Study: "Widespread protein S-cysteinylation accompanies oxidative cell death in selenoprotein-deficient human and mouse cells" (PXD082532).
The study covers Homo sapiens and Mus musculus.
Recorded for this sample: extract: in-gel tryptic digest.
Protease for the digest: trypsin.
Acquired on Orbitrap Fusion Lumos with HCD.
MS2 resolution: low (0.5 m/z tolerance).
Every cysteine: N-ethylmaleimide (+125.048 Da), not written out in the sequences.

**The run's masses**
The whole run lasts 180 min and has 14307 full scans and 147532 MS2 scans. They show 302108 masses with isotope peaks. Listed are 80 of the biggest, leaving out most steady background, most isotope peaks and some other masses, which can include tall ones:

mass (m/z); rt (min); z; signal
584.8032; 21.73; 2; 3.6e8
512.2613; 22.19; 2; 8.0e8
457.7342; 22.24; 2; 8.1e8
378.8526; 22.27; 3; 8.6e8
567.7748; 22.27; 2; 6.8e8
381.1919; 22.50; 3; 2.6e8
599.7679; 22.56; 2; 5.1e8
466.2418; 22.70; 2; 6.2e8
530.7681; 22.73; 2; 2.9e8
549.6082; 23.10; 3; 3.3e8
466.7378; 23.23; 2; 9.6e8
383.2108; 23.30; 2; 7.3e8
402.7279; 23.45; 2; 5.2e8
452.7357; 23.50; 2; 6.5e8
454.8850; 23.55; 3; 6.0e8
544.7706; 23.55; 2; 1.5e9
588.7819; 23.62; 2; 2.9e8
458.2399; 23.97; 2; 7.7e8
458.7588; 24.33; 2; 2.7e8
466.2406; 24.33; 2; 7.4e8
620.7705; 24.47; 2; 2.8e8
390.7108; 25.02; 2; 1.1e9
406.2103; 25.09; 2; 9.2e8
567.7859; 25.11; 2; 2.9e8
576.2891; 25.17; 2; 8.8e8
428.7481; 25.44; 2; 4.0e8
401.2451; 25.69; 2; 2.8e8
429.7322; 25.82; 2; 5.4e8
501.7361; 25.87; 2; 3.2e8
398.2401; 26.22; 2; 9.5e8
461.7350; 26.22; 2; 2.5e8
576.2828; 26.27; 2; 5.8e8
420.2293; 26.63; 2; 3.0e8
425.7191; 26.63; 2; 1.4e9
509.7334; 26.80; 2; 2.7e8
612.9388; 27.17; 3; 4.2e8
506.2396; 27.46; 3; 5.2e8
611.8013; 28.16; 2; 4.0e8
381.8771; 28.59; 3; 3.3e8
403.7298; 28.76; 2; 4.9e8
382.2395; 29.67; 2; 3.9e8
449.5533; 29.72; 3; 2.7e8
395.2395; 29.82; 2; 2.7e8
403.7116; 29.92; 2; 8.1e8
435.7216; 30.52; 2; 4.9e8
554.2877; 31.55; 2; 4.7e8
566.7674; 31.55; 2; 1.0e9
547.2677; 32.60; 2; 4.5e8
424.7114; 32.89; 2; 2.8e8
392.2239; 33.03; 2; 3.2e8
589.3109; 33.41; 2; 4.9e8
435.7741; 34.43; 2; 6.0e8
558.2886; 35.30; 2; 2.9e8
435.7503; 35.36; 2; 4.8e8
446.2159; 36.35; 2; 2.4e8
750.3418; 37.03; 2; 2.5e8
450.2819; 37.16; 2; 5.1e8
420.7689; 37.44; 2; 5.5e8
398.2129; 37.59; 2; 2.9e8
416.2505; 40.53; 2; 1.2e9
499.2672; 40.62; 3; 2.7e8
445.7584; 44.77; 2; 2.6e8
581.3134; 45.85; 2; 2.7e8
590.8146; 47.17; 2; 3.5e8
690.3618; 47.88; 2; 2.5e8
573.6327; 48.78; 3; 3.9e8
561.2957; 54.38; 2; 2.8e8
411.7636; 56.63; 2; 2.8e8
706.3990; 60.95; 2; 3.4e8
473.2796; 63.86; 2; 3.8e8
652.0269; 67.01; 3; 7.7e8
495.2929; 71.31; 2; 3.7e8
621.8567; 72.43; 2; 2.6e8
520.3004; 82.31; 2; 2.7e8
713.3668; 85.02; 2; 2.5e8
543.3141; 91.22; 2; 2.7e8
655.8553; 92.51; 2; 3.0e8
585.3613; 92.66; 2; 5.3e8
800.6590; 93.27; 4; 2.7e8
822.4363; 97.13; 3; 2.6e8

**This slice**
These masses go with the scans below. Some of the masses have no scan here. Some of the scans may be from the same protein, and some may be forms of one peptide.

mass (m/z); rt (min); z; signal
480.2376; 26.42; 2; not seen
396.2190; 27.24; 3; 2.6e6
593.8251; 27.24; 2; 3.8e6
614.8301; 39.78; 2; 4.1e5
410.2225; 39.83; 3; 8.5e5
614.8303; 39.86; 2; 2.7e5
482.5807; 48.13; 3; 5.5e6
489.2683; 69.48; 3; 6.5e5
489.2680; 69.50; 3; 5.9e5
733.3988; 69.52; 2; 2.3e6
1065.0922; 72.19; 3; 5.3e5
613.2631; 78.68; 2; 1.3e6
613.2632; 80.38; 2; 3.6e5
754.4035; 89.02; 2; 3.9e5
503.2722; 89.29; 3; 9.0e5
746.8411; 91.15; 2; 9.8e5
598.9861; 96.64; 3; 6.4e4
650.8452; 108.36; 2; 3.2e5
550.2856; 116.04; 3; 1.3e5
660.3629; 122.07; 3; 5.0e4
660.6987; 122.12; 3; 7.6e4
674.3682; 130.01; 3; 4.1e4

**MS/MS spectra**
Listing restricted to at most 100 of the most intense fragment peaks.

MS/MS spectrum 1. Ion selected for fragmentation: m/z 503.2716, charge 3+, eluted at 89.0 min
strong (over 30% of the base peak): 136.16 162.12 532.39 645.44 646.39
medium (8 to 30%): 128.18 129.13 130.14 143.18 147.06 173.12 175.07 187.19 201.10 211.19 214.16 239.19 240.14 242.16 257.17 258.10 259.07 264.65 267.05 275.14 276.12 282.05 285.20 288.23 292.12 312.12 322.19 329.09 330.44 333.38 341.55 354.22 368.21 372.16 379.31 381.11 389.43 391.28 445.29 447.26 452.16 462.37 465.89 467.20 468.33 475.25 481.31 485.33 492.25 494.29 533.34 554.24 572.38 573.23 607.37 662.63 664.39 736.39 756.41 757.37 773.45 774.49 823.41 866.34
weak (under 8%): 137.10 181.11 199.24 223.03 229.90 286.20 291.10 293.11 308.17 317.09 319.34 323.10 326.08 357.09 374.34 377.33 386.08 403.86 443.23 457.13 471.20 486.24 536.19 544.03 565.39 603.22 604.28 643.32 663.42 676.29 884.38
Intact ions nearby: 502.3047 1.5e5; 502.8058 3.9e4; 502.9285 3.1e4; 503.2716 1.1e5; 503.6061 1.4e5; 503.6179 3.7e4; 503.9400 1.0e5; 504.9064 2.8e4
Annotated peaks: {"immonium Y": 136.16, "y_5+ or b_9++": 532.39, "y_6+": 645.44, "a_1+": 128.18, "y_2+": 275.14, "b_3-H2O+": 354.22, "b_3+": 372.16, "y_7+": 773.45, "b_5+": 572.38, "b_2+": 285.20, "y_4+": 445.29, "a_2+ or y_2-H2O+": 257.17, "y_1+": 147.06, "b_6++": 368.21, "b_4+": 485.33, "b_5+ isotope": 573.23, "y_7+ isotope": 774.49}
Putative peptide: [Acetyl]-LESLSYQLSGLQK
Probability correct: 85%
Also possible: none found
Source protein: Lamin-B2 (LMNB2, Q03252, Homo sapiens)

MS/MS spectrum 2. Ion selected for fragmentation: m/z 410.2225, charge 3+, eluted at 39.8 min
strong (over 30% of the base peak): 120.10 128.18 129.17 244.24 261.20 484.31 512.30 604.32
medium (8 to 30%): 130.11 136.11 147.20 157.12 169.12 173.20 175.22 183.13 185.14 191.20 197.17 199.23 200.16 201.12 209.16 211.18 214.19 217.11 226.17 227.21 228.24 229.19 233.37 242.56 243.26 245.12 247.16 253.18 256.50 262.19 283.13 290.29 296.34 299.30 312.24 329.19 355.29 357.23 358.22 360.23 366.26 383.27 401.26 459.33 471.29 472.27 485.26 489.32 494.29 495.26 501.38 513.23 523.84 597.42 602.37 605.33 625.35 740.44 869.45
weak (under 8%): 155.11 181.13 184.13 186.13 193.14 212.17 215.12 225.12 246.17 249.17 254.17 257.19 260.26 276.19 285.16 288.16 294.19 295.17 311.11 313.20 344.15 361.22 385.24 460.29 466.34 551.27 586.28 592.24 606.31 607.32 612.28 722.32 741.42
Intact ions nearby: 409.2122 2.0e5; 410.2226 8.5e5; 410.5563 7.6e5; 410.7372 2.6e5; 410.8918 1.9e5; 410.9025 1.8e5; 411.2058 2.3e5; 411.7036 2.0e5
Annotated peaks: {"b_4+": 512.30, "y_1-H2O+": 129.17, "y_2+": 261.20, "a_1+": 128.18, "a_4+ or b_8++": 484.31, "y_5+": 604.32, "b_4+ isotope": 513.23, "y_3+": 360.23, "y_1+": 147.20, "b_6+": 740.44, "b_3+": 383.27, "y_4-H2O+": 471.29, "y_4+": 489.32, "b_5+": 625.35, "b_3-NH3+": 366.26, "b_4-H2O+": 494.29, "b_2+": 312.24, "y_5+ isotope": 605.33, "a_3+": 355.29, "y_8++": 459.33, "b_7+": 869.45, "b_6+ isotope": 741.42, "y_5-H2O+": 586.28, "y_3+ isotope": 361.22}
Putative peptide: [Acetyl]-LRAELDEVNK
Probability correct: 90%
Also possible: none found
Source protein: Lamin-B2 (LMNB2, Q03252, Homo sapiens)

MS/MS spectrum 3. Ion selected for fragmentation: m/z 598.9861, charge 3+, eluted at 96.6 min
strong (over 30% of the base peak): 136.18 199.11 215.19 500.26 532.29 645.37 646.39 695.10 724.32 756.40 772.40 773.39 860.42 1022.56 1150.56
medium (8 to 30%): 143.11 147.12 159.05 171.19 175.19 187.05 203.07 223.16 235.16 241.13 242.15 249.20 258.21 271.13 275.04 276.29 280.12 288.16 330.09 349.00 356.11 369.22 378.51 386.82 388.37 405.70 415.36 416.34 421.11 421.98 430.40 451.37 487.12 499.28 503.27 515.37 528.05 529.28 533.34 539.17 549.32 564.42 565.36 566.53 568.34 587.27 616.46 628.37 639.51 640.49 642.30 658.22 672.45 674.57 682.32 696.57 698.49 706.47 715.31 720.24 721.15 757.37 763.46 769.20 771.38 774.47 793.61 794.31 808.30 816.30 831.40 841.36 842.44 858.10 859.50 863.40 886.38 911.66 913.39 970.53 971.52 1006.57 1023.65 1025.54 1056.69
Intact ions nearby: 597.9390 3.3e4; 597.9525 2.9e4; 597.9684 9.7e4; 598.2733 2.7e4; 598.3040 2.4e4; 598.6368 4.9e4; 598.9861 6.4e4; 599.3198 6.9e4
Compared with scan 1, this peptide measures about 287.14 Da heavier. Shared peaks include scan 1's y_1+ and y_6+. Shifted by that mass: that scan's b_4+ to 772.40 (b_6+ here), b_5+ to 859.50 (b_7+ here).
Annotated peaks: {"y_6+": 645.37, "y_5+": 532.29, "immonium Y": 136.18, "b_6+": 772.40, "b_8+": 1022.56, "b_9+": 1150.56, "y_6+ isotope": 646.39, "b_7+": 859.50, "b_8+ isotope": 1023.65, "b_7++": 430.40, "b_6++": 386.82, "b_5-NH3+": 642.30, "y_5+ isotope": 533.34, "b_2+ or b_5++": 330.09, "y_1+": 147.12, "y_3+": 388.37, "y_6-NH3+": 628.37}
Putative peptide: [Delta:H(2)C(2)]-M[Oxidation]RLESLSYQLSGLQK
Probability correct: 65%
Also possible: none found
Source protein: Lamin-B2 (LMNB2, Q03252, Homo sapiens), if the peptide is right

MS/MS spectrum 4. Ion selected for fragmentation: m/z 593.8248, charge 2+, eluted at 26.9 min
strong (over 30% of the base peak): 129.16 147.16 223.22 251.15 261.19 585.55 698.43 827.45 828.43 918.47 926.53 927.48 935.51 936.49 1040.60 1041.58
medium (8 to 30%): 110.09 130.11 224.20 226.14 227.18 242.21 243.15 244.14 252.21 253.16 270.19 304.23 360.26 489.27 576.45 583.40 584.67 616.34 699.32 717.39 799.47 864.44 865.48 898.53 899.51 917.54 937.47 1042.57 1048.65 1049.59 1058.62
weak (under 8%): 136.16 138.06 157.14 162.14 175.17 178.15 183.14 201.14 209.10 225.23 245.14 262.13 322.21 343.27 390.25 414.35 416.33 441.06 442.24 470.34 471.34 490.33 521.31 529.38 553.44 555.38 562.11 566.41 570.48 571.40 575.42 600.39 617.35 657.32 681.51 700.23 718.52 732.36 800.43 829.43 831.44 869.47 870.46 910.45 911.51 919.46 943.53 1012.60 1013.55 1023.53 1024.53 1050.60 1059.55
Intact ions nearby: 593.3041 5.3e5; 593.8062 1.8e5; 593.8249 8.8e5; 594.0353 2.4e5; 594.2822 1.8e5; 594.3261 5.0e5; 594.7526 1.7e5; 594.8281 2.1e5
Compared with scan 2, this peptide measures about 42.01 Da lighter. Shared peaks include that scan's y_1+, y_2+, y_3+ and y_4+. Shifted by that mass: scan 2's b_2+ to 270.19, b_4+ to 470.34, b_5+ to 583.40, b_6+ to 698.43, b_7+ to 827.45.
Annotated peaks: {"b_7+": 827.45, "y_1-H2O+": 129.16, "b_8+": 926.53, "b_6+": 698.43, "y_2+": 261.19, "b_7+ isotope": 828.43, "b_9+": 1040.60, "y_1+": 147.16, "b_8+ isotope": 927.48, "y_2-NH3+": 244.14, "a_8+": 898.53, "b_6+ isotope": 699.32, "a_2+": 242.21, "precursor-H2O++": 584.67, "y_4+": 489.27, "y_3+": 360.26, "y_6+": 717.39, "y_8+": 917.54, "b_2-NH3+": 253.16, "a_7+": 799.47, "b_5+": 583.40, "b_2+": 270.19, "b_4+": 470.34, "a_9+": 1012.60, "b_9-NH3+": 1023.53, "y_6+ isotope": 718.52, "b_9-NH3+ isotope": 1024.53, "y_4+ isotope": 490.33, "a_5+": 555.38, "a_4+": 442.24, "b_5-NH3+": 566.41, "y_3-NH3+": 343.27}
Putative peptide: LRAELDEVNK
Probability correct: 99%
Also possible: none found
Source protein: Lamin-B2 (LMNB2, Q03252, Homo sapiens)

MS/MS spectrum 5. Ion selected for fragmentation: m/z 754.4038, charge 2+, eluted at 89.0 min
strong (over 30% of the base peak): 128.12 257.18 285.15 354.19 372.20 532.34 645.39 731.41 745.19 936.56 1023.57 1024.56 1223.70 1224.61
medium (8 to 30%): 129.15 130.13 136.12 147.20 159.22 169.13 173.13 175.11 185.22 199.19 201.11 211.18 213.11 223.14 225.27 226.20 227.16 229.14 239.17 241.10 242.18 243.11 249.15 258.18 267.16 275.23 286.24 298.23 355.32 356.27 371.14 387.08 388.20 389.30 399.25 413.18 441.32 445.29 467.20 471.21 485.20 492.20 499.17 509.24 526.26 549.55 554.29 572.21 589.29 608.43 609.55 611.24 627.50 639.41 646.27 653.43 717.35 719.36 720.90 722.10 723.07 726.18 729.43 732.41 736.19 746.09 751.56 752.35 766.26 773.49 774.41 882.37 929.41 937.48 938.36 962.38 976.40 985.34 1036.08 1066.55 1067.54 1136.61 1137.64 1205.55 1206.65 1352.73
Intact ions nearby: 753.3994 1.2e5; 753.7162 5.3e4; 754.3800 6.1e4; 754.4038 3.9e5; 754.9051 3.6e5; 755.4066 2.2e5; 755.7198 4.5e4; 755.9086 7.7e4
The same neutral mass as scan 1, in a different charge state and at about the same time. Shared peaks include scan 1's b_3+, b_4+, b_5+, y_1+, y_2+, y_4+, y_6+ and y_7+.
Annotated peaks: {"y_9+": 1023.57, "y_11+": 1223.70, "a_1+": 128.12, "b_3-H2O+": 354.19, "a_2+": 257.18, "b_3+": 372.20, "b_2+": 285.15, "y_8+": 936.56, "y_5+": 532.34, "y_11+ isotope": 1224.61, "y_6+": 645.39, "y_9+ isotope": 1024.56, "precursor-H2O++": 745.19, "y_7+": 773.49, "y_4+": 445.29, "y_1+": 147.20, "immonium Y": 136.12, "b_2-H2O+": 267.16, "b_5-H2O+": 554.29, "y_10+": 1136.61, "b_4-H2O+": 467.20, "y_8+ isotope": 937.48, "b_5+": 572.21, "y_12+": 1352.73, "y_2+": 275.23, "y_7+ isotope": 774.41, "b_4+": 485.20, "y_10+ isotope": 1137.64, "b_3-H2O+ isotope": 355.32, "y_6+ isotope": 646.27, "y_3+": 388.20, "y_11-NH3+": 1206.65, "b_6-H2O+": 717.35}
Putative peptide: [Acetyl]-LESLSYQLSGLQK
Probability correct: 85%
Also possible: none found
Source protein: Lamin-B2 (LMNB2, Q03252, Homo sapiens)

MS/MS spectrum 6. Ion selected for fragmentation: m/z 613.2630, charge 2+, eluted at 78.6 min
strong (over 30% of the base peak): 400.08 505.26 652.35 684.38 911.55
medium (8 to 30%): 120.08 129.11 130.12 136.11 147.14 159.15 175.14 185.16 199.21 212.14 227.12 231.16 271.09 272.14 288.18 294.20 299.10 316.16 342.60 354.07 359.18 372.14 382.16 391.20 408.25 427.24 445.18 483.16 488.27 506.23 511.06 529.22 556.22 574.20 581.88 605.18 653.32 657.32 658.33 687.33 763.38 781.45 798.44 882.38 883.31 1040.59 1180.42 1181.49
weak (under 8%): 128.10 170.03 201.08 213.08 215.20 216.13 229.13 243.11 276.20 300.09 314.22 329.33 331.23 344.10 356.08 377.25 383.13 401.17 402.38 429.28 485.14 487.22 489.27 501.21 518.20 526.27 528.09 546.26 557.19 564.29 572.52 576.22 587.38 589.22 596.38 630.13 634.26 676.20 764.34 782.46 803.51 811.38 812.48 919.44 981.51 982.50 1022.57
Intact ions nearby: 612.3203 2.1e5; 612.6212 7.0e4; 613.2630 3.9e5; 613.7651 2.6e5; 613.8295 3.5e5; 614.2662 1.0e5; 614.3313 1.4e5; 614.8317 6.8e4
Annotated peaks: {"y_4+": 505.26, "y_5+": 652.35, "y_4+ isotope": 506.23, "y_6+": 781.45, "y_2+": 294.20, "a_2+": 316.16, "immonium F": 120.08, "y_6-H2O+": 763.38, "y_1+": 147.14, "y_1-NH3+": 130.12, "y_1-H2O+": 129.11, "b_3+": 445.18, "y_3+": 408.25, "y_5+ isotope": 653.32, "y_4-NH3+": 488.27, "y_7+": 882.38, "b_4+": 574.20, "b_3-H2O+": 427.24, "b_4-H2O+": 556.22, "y_3-NH3+ or y_6++": 391.20, "y_7+ isotope": 883.31, "y_6+ isotope": 782.46, "y_2-H2O+": 276.20, "b_2+": 344.10, "a_1+": 201.08, "y_4-NH3+ isotope": 489.27}
Putative peptide: CDTEFPNFK
Probability correct: 99%
Also possible: none found
Source protein: Replication protein A 70 kDa DNA-binding subunit (RPA1, P27694, Homo sapiens)

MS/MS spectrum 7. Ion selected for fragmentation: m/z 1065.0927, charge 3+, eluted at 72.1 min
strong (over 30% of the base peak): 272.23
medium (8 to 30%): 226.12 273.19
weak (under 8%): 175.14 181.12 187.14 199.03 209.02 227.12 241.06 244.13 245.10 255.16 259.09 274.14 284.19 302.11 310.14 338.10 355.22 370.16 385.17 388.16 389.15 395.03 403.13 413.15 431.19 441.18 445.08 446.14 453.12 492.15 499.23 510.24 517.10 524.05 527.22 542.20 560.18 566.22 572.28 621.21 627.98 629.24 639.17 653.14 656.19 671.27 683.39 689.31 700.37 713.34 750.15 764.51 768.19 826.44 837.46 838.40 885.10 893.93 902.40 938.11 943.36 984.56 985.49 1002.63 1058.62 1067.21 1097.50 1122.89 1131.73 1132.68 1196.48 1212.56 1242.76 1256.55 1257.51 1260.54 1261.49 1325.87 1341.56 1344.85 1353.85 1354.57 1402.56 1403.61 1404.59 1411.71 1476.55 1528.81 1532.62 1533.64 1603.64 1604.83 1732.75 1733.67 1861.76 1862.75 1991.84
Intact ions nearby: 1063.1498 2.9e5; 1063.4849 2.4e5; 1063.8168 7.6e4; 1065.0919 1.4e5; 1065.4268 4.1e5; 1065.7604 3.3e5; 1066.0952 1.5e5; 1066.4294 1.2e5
Annotated peaks: {"y_2+": 272.23, "b_2-H2O+": 226.12, "y_7+": 837.46, "y_1+": 175.14, "y_8+": 984.56, "y_13++": 764.51, "y_6+": 700.37, "y_10+": 1212.56, "b_3-H2O+": 355.22, "y_19++": 1131.73, "y_2-NH3+": 255.16, "b_2+": 244.13, "y_26++": 1532.62, "y_17++": 1002.63, "y_9+": 1097.50, "y_11++": 671.27, "y_3-NH3+": 370.16, "y_7+ isotope": 838.40, "y_5+": 572.28, "y_16++": 938.11, "y_8+ isotope": 985.49, "b_6-H2O+": 656.19, "y_18++": 1067.21}
Putative peptide: ENEN[Deamidated]GEEEEEEAEFGEEDLFHQQGDPR
Probability correct: 90%
Also possible: none found
Source protein: Lamin-B2 (LMNB2, Q03252, Homo sapiens)

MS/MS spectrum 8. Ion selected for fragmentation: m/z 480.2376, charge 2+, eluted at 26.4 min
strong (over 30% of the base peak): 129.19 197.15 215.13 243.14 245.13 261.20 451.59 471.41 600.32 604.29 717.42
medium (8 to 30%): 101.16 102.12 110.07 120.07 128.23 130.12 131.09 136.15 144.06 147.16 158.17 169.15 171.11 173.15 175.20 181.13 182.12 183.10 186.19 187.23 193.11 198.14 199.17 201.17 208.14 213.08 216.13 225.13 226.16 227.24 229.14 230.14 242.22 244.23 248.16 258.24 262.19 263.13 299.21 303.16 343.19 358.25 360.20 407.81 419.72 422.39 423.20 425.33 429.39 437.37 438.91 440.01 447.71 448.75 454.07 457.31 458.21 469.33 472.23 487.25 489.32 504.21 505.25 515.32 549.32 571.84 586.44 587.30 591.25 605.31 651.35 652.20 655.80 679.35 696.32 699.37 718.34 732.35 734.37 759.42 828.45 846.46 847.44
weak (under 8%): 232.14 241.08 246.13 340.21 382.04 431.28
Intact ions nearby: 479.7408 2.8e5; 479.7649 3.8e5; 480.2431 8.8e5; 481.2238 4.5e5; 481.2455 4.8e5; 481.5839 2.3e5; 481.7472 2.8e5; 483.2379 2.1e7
Against scan 2, this peptide measures about 269.19 Da lighter. Shared peaks include that scan's y_1+, y_2+, y_3+, y_4+ and y_5+. Shifted by that mass: that scan's b_4+ to 243.14 (b_2+ here), b_7+ to 600.32 (b_5+ here).
Annotated peaks: {"a_2+": 215.13, "y_6+": 717.42, "b_5+": 600.32, "b_2+": 243.14, "y_1-H2O+": 129.19, "y_5+": 604.29, "y_2+": 261.20, "precursor-H2O++": 471.41, "y_4++": 245.13, "y_1+": 147.16, "b_2-H2O+": 225.13, "y_4+": 489.32, "y_6+ isotope": 718.34, "y_3+": 360.20, "y_5+ isotope": 605.31, "y_7+": 846.46, "y_7-H2O+": 828.45, "y_5-NH3+": 587.30, "y_7+ isotope": 847.44, "b_6+": 699.37}
Putative peptide: [Acetyl]-AELDEVNK
Probability correct: 90%
Also possible: none found
Source protein: Lamin-B2 (LMNB2, Q03252, Homo sapiens)

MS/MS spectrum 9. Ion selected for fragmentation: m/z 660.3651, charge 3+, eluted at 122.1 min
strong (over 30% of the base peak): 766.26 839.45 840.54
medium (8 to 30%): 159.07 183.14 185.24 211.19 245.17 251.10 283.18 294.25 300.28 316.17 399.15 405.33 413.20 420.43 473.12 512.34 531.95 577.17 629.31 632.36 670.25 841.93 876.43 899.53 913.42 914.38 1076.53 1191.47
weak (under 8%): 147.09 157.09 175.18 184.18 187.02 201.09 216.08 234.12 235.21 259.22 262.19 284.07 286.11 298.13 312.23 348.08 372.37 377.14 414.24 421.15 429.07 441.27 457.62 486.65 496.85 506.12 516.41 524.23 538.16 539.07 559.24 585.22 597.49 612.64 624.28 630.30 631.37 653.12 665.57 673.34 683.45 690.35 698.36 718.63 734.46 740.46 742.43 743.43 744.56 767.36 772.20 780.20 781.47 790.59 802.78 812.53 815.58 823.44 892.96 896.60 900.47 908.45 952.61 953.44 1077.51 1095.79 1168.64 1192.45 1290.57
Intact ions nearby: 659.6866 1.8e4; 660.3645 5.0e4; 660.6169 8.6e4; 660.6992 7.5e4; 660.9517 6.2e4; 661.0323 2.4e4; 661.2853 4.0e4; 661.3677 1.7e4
Annotated peaks: {"y_6+": 839.45, "y_4+": 629.31, "y_6++": 420.43, "b_3+": 300.28, "b_4+": 399.15, "b_5+": 512.34, "y_10-H2O++": 632.36, "b_2+": 185.24, "b_8+": 899.53, "immonium W": 159.07, "b_6+": 698.36, "y_11++": 734.46, "y_1+": 175.18, "y_4+ isotope": 630.30, "b_7+": 812.53, "y_7+": 952.61, "y_5+": 742.43, "y_3+": 516.41, "b_8+ isotope": 900.47}
Putative peptide: LADVLWNSQIPLLICR
Probability correct: 99%
Also possible: none found
Source protein: NEDD8-activating enzyme E1 regulatory subunit (NAE1, Q13564, Homo sapiens)

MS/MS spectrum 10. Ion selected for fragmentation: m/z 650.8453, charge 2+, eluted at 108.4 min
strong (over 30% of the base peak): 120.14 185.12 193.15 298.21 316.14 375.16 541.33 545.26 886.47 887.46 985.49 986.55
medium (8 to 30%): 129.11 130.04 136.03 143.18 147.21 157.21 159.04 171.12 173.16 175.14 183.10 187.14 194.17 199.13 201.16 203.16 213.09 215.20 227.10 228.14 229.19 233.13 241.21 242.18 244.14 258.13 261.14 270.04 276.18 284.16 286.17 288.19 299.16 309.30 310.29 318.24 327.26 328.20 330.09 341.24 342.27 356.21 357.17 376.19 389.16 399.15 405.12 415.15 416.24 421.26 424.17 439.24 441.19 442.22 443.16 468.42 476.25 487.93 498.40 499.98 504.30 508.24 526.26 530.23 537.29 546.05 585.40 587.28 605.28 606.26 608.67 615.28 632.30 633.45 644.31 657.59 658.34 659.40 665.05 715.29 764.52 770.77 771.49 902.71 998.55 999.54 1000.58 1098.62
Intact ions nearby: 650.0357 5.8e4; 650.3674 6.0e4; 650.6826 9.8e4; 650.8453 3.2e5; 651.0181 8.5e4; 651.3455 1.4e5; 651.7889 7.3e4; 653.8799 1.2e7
Annotated peaks: {"y_7+": 886.47, "b_3-H2O+": 298.21, "y_8+": 985.49, "y_7+ isotope": 887.46, "y_4+": 545.26, "b_3+": 316.14, "y_2+": 375.16, "b_2-H2O+": 185.12, "y_8+ isotope": 986.55, "a_2+": 175.14, "y_1-H2O+": 129.11, "y_1+": 147.21, "y_5+": 658.34, "y_6+": 771.49, "b_2+": 203.16, "b_4+": 415.15, "y_2+ isotope": 376.19, "y_9+": 1098.62, "y_2-H2O+": 357.17, "a_3+": 288.19, "b_5+": 530.23}
Putative peptide: DSLVDIIGICK
Probability correct: 99%
Also possible: none found
Source protein: Replication protein A 70 kDa DNA-binding subunit (RPA1, P27694, Homo sapiens)

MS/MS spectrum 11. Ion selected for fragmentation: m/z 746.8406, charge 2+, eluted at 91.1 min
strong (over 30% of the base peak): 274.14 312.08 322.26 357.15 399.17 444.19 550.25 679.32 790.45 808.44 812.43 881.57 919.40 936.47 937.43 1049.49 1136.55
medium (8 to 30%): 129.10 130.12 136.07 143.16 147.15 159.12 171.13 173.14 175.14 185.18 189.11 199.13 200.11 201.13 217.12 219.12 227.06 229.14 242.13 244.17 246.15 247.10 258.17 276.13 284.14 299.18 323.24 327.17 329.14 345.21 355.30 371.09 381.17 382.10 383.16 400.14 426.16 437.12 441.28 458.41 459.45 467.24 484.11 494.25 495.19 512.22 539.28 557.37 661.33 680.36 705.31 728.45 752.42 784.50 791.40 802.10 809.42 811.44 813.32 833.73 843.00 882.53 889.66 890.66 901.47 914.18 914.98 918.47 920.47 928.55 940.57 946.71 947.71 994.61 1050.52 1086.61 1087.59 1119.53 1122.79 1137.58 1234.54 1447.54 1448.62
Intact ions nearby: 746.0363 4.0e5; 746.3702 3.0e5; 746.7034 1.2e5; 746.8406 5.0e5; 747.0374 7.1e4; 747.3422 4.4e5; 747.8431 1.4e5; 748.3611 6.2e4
Annotated peaks: {"y_2+": 322.26, "y_7+": 936.47, "y_6+": 808.44, "y_5+": 679.32, "y_7+ isotope": 937.43, "y_9+": 1136.55, "y_8+": 1049.49, "b_3+": 444.19, "y_7-NH3+": 919.40, "b_2+": 357.15, "y_4+": 550.25, "b_3-H2O+": 426.16, "y_7-H2O+": 918.47, "b_4-H2O+": 539.28, "a_1+": 201.13, "y_6+ isotope": 809.42, "y_9+ isotope": 1137.58, "y_3+": 437.12, "y_1+": 175.14, "y_8+ isotope": 1050.52, "y_7-NH3+ isotope": 920.47, "y_5+ isotope": 680.36, "a_2+": 329.14, "y_9-NH3+": 1119.53, "b_4+": 557.37, "y_5-H2O+": 661.33}
Putative peptide: CQSLQEELDFR
Probability correct: 99%
Also possible: none found
Source protein: Lamin-B2 (LMNB2, Q03252, Homo sapiens)

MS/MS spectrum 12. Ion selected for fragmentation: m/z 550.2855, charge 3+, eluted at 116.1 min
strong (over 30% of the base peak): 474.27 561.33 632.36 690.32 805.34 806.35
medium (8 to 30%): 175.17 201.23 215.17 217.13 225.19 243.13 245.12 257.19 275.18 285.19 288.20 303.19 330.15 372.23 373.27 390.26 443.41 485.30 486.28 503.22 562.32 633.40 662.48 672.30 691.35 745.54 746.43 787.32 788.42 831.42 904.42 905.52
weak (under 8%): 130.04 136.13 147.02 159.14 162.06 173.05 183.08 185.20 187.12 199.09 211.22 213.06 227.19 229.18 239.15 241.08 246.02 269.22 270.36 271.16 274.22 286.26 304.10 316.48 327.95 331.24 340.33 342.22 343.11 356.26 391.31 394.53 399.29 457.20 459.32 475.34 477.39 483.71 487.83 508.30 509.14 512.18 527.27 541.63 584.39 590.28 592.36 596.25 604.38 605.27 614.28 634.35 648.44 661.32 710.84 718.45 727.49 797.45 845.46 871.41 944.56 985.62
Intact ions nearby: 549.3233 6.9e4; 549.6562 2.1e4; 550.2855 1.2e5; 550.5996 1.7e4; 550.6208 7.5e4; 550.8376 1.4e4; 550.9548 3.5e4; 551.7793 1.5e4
Annotated peaks: {"y_7+": 805.34, "b_5+": 632.36, "y_5+": 561.33, "y_7+ isotope": 806.35, "y_4+": 474.27, "y_6+": 690.32, "b_3-H2O+": 372.23, "b_3+": 390.26, "a_2+": 275.18, "b_4-H2O+": 485.30, "y_2+": 288.20, "y_5+ isotope": 562.32, "y_1+": 175.17, "b_5+ isotope": 633.40, "b_2+": 303.19, "b_6+": 745.54, "y_8+": 904.42, "b_4+": 503.22, "y_6-H2O+ or b_12-H2O++": 672.30, "y_6+ isotope": 691.35, "b_2-H2O+": 285.19, "y_8+ isotope": 905.52, "b_3-H2O+ isotope": 373.27, "y_2-NH3+": 271.16, "b_3+ isotope": 391.31, "y_3-H2O+": 399.29}
Putative peptide: [Acetyl]-LFSLELVDESGEIR
Probability correct: 80%
Also possible: none found
Source protein: Replication protein A 70 kDa DNA-binding subunit (RPA1, P27694, Homo sapiens), if the peptide is right

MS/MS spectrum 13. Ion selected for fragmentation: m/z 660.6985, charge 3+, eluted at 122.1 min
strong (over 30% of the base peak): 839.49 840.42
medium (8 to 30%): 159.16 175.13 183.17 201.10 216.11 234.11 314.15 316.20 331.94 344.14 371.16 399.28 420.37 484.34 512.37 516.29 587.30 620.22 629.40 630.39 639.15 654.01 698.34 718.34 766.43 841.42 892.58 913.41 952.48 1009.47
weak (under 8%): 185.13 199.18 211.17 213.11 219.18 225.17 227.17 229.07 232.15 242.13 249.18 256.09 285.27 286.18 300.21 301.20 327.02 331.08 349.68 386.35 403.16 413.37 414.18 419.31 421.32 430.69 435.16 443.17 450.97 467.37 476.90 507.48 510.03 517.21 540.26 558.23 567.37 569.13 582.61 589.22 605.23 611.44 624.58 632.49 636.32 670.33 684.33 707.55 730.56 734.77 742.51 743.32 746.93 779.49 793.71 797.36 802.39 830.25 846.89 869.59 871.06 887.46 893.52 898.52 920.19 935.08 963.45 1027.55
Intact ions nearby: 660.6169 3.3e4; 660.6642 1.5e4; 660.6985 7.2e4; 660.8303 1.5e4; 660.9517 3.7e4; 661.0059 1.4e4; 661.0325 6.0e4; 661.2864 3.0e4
Annotated peaks: {"y_6+": 839.49, "y_6+ isotope": 840.42, "y_4+": 629.40, "b_4+": 399.28, "b_6+": 698.34, "y_1+": 175.13, "b_5+": 512.37, "y_6++": 420.37, "y_7+": 952.48, "immonium W": 159.16, "y_4+ isotope": 630.39, "y_3+": 516.29, "a_5+": 484.34, "y_2+": 403.16, "b_3+": 300.21, "y_5+": 742.51, "b_9+": 1027.55, "b_2+": 185.13}
Putative peptide: LADVLWNSQIPLLICR isolated at M+1
Probability correct: 99%
Also possible: none found
Source protein: NEDD8-activating enzyme E1 regulatory subunit (NAE1, Q13564, Homo sapiens)

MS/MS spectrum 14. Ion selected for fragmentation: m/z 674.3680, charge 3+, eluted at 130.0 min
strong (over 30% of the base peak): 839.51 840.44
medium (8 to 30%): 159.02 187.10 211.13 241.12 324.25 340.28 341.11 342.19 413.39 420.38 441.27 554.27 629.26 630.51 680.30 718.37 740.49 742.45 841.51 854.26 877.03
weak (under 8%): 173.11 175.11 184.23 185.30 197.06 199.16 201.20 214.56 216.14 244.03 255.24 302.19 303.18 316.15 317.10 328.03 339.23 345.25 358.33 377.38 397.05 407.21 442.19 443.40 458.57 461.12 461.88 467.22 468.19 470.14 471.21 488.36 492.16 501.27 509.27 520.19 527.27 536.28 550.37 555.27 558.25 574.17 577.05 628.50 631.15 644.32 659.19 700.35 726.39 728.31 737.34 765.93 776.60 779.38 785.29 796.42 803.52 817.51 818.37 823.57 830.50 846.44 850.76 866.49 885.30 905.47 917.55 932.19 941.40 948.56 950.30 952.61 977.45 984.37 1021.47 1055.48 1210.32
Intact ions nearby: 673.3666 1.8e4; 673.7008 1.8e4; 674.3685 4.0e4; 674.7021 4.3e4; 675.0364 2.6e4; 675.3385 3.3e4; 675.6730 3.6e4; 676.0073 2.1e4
Compared with scan 9, this peptide measures about 42.01 Da heavier. Shared peaks include scan 9's y_1+, y_4+, y_5+, y_6+, y_6++ and y_7+. Moved by the same mass: scan 9's b_3+ to 342.19, b_4+ to 441.27, b_5+ to 554.27, b_6+ to 740.49, b_8+ to 941.40.
Annotated peaks: {"y_6+": 839.51, "b_4+": 441.27, "b_3+": 342.19, "y_6++": 420.38, "b_5+": 554.27, "immonium W": 159.02, "y_4+": 629.26, "b_6+": 740.49, "b_3-H2O+": 324.25, "y_5+": 742.45, "b_5+ isotope": 555.27, "y_1+": 175.11, "b_4+ isotope": 442.19, "b_5-H2O+": 536.28, "y_7+": 952.61, "a_2+": 199.16, "b_8+": 941.40}
Putative peptide: [Acetyl]-LADVLWNSQIPLLICR
Probability correct: 80%
Also possible: none found
Source protein: NEDD8-activating enzyme E1 regulatory subunit (NAE1, Q13564, Homo sapiens), if the peptide is right

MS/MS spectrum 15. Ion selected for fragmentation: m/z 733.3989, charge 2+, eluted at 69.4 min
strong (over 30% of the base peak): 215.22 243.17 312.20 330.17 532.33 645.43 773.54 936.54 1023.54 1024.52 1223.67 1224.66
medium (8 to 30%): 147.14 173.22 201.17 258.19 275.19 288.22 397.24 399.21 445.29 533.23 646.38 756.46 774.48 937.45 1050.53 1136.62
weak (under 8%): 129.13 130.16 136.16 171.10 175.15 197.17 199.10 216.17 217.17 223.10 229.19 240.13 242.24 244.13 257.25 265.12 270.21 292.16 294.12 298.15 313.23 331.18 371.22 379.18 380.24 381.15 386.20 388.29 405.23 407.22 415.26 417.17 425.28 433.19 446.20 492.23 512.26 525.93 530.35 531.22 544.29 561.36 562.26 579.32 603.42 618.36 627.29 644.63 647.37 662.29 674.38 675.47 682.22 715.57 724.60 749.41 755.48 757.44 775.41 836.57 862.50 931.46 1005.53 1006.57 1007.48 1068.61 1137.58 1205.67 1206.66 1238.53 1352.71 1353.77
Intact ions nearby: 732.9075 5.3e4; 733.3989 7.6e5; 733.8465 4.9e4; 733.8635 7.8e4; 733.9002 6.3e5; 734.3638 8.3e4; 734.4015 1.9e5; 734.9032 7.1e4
Relative to scan 1, the neutral mass is about 42.01 Da lighter. Recurring here: that scan's y_1+, y_2+, y_4+, y_6+ and y_7+. Shifted by that mass: scan 1's b_2+ to 243.17, b_3+ to 330.17, b_5+ to 530.35.
Annotated peaks: {"y_9+": 1023.54, "y_11+": 1223.67, "b_2+": 243.17, "a_2+": 215.22, "y_9+ isotope": 1024.52, "y_8+": 936.54, "b_3+": 330.17, "y_5+": 532.33, "y_6+": 645.43, "b_3-H2O+": 312.20, "y_11+ isotope": 1224.66, "y_7+": 773.54, "y_8+ isotope": 937.45, "y_10+": 1136.62, "y_4+": 445.29, "y_7-NH3+": 756.46, "y_2+": 275.19, "y_2-NH3+": 258.19, "a_10+": 1050.53, "y_5+ isotope": 533.23, "y_1+": 147.14, "y_7+ isotope": 774.48, "y_6+ isotope": 646.38, "y_1-H2O+": 129.13, "b_4-H2O+": 425.28, "y_10+ isotope": 1137.58, "y_11-NH3+": 1206.66, "a_4+": 415.26, "immonium Y": 136.16, "y_9-NH3+": 1006.57, "y_12+": 1352.71, "y_7-NH3+ isotope": 757.44, "y_2-H2O+": 257.25, "y_9-H2O+": 1005.53, "y_11-H2O+": 1205.67, "y_3+": 388.29, "y_12+ isotope": 1353.77, "y_4+ isotope": 446.20, "y_9-NH3+ isotope": 1007.48, "y_7-H2O+": 755.48, "y_3-NH3+": 371.22, "b_5+": 530.35}
Putative peptide: LESLSYQLSGLQK
Probability correct: 99%
Also possible: none found
Source protein: Lamin-B2 (LMNB2, Q03252, Homo sapiens)

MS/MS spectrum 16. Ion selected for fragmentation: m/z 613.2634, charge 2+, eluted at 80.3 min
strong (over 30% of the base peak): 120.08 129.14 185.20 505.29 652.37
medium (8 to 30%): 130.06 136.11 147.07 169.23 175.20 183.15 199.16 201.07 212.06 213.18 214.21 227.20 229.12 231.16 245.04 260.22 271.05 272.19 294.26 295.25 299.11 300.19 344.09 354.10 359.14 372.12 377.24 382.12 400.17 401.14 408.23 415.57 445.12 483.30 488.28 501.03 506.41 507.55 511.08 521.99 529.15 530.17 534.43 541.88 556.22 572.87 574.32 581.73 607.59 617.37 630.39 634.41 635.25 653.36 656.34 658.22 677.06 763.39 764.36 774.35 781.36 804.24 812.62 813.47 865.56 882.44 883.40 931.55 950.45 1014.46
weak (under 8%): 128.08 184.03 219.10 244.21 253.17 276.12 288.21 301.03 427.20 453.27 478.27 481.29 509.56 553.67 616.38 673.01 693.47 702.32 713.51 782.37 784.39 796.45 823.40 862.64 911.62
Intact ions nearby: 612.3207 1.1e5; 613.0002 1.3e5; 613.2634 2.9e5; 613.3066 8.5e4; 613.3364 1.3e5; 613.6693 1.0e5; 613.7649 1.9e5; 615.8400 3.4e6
Same precursor as scan 6, but 2 min later. Recurring here: that scan's b_3+, y_1+, y_2+, y_3+, y_4+, y_5+, y_6+ and y_7+.
Annotated peaks: {"y_4+": 505.29, "y_5+": 652.37, "immonium F": 120.08, "y_1-H2O+": 129.14, "y_1+": 147.07, "y_4+ isotope": 506.41, "y_6+": 781.36, "a_1+": 201.07, "y_2+": 294.26, "y_5+ isotope": 653.36, "y_7+": 882.44, "y_6-NH3+": 764.36, "b_3+": 445.12, "b_4-H2O+": 556.22, "y_3+": 408.23, "y_4-NH3+": 488.28, "y_6-H2O+": 763.39, "y_7+ isotope": 883.40, "b_2+": 344.09, "b_3-H2O+": 427.20, "y_6+ isotope": 782.37, "y_4++": 253.17, "y_2-H2O+": 276.12}
Putative peptide: CDTEFPNFK
Probability correct: 99%
Also possible: none found
Source protein: Replication protein A 70 kDa DNA-binding subunit (RPA1, P27694, Homo sapiens)

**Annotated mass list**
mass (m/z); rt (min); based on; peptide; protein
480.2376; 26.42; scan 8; [Acetyl]-AELDEVNK; LMNB2
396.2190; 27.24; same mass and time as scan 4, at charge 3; LRAELDEVNK; LMNB2
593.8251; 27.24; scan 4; LRAELDEVNK; LMNB2
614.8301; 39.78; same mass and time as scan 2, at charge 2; [Acetyl]-LRAELDEVNK; LMNB2
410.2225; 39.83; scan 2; [Acetyl]-LRAELDEVNK; LMNB2
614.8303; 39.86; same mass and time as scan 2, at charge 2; [Acetyl]-LRAELDEVNK; LMNB2
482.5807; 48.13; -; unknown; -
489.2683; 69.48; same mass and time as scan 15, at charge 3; LESLSYQLSGLQK; LMNB2
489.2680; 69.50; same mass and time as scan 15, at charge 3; LESLSYQLSGLQK; LMNB2
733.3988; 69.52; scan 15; LESLSYQLSGLQK; LMNB2
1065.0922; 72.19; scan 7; ENEN[Deamidated]GEEEEEEAEFGEEDLFHQQGDPR; LMNB2
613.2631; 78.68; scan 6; CDTEFPNFK; RPA1
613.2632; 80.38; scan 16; CDTEFPNFK; RPA1
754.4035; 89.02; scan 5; [Acetyl]-LESLSYQLSGLQK; LMNB2
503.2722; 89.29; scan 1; [Acetyl]-LESLSYQLSGLQK; LMNB2
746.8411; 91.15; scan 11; CQSLQEELDFR; LMNB2
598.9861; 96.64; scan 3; [Delta:H(2)C(2)]-M[Oxidation]RLESLSYQLSGLQK (uncertain); LMNB2, if the peptide is right
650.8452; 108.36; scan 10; DSLVDIIGICK; RPA1
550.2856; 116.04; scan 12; [Acetyl]-LFSLELVDESGEIR (uncertain); RPA1, if the peptide is right
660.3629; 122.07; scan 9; LADVLWNSQIPLLICR; NAE1
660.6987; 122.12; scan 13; LADVLWNSQIPLLICR isolated at M+1; NAE1
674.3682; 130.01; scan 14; [Acetyl]-LADVLWNSQIPLLICR (uncertain); NAE1, if the peptide is right

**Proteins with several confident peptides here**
- Scans 1, 2, 4, 5, 7, 8, 11 and 15: 5 peptides of Lamin-B2 (LMNB2, Q03252, Homo sapiens). These scans cover residues 124-133, 212-222, 314-326 and 585-611 of its 620 residues. Scan 3 may belong here too.
- Scans 6, 10 and 16: 2 peptides of Replication protein A 70 kDa DNA-binding subunit (RPA1, P27694, Homo sapiens). These scans cover residues 314-324 and 503-511 of its 616 residues. Scan 12 may belong here too.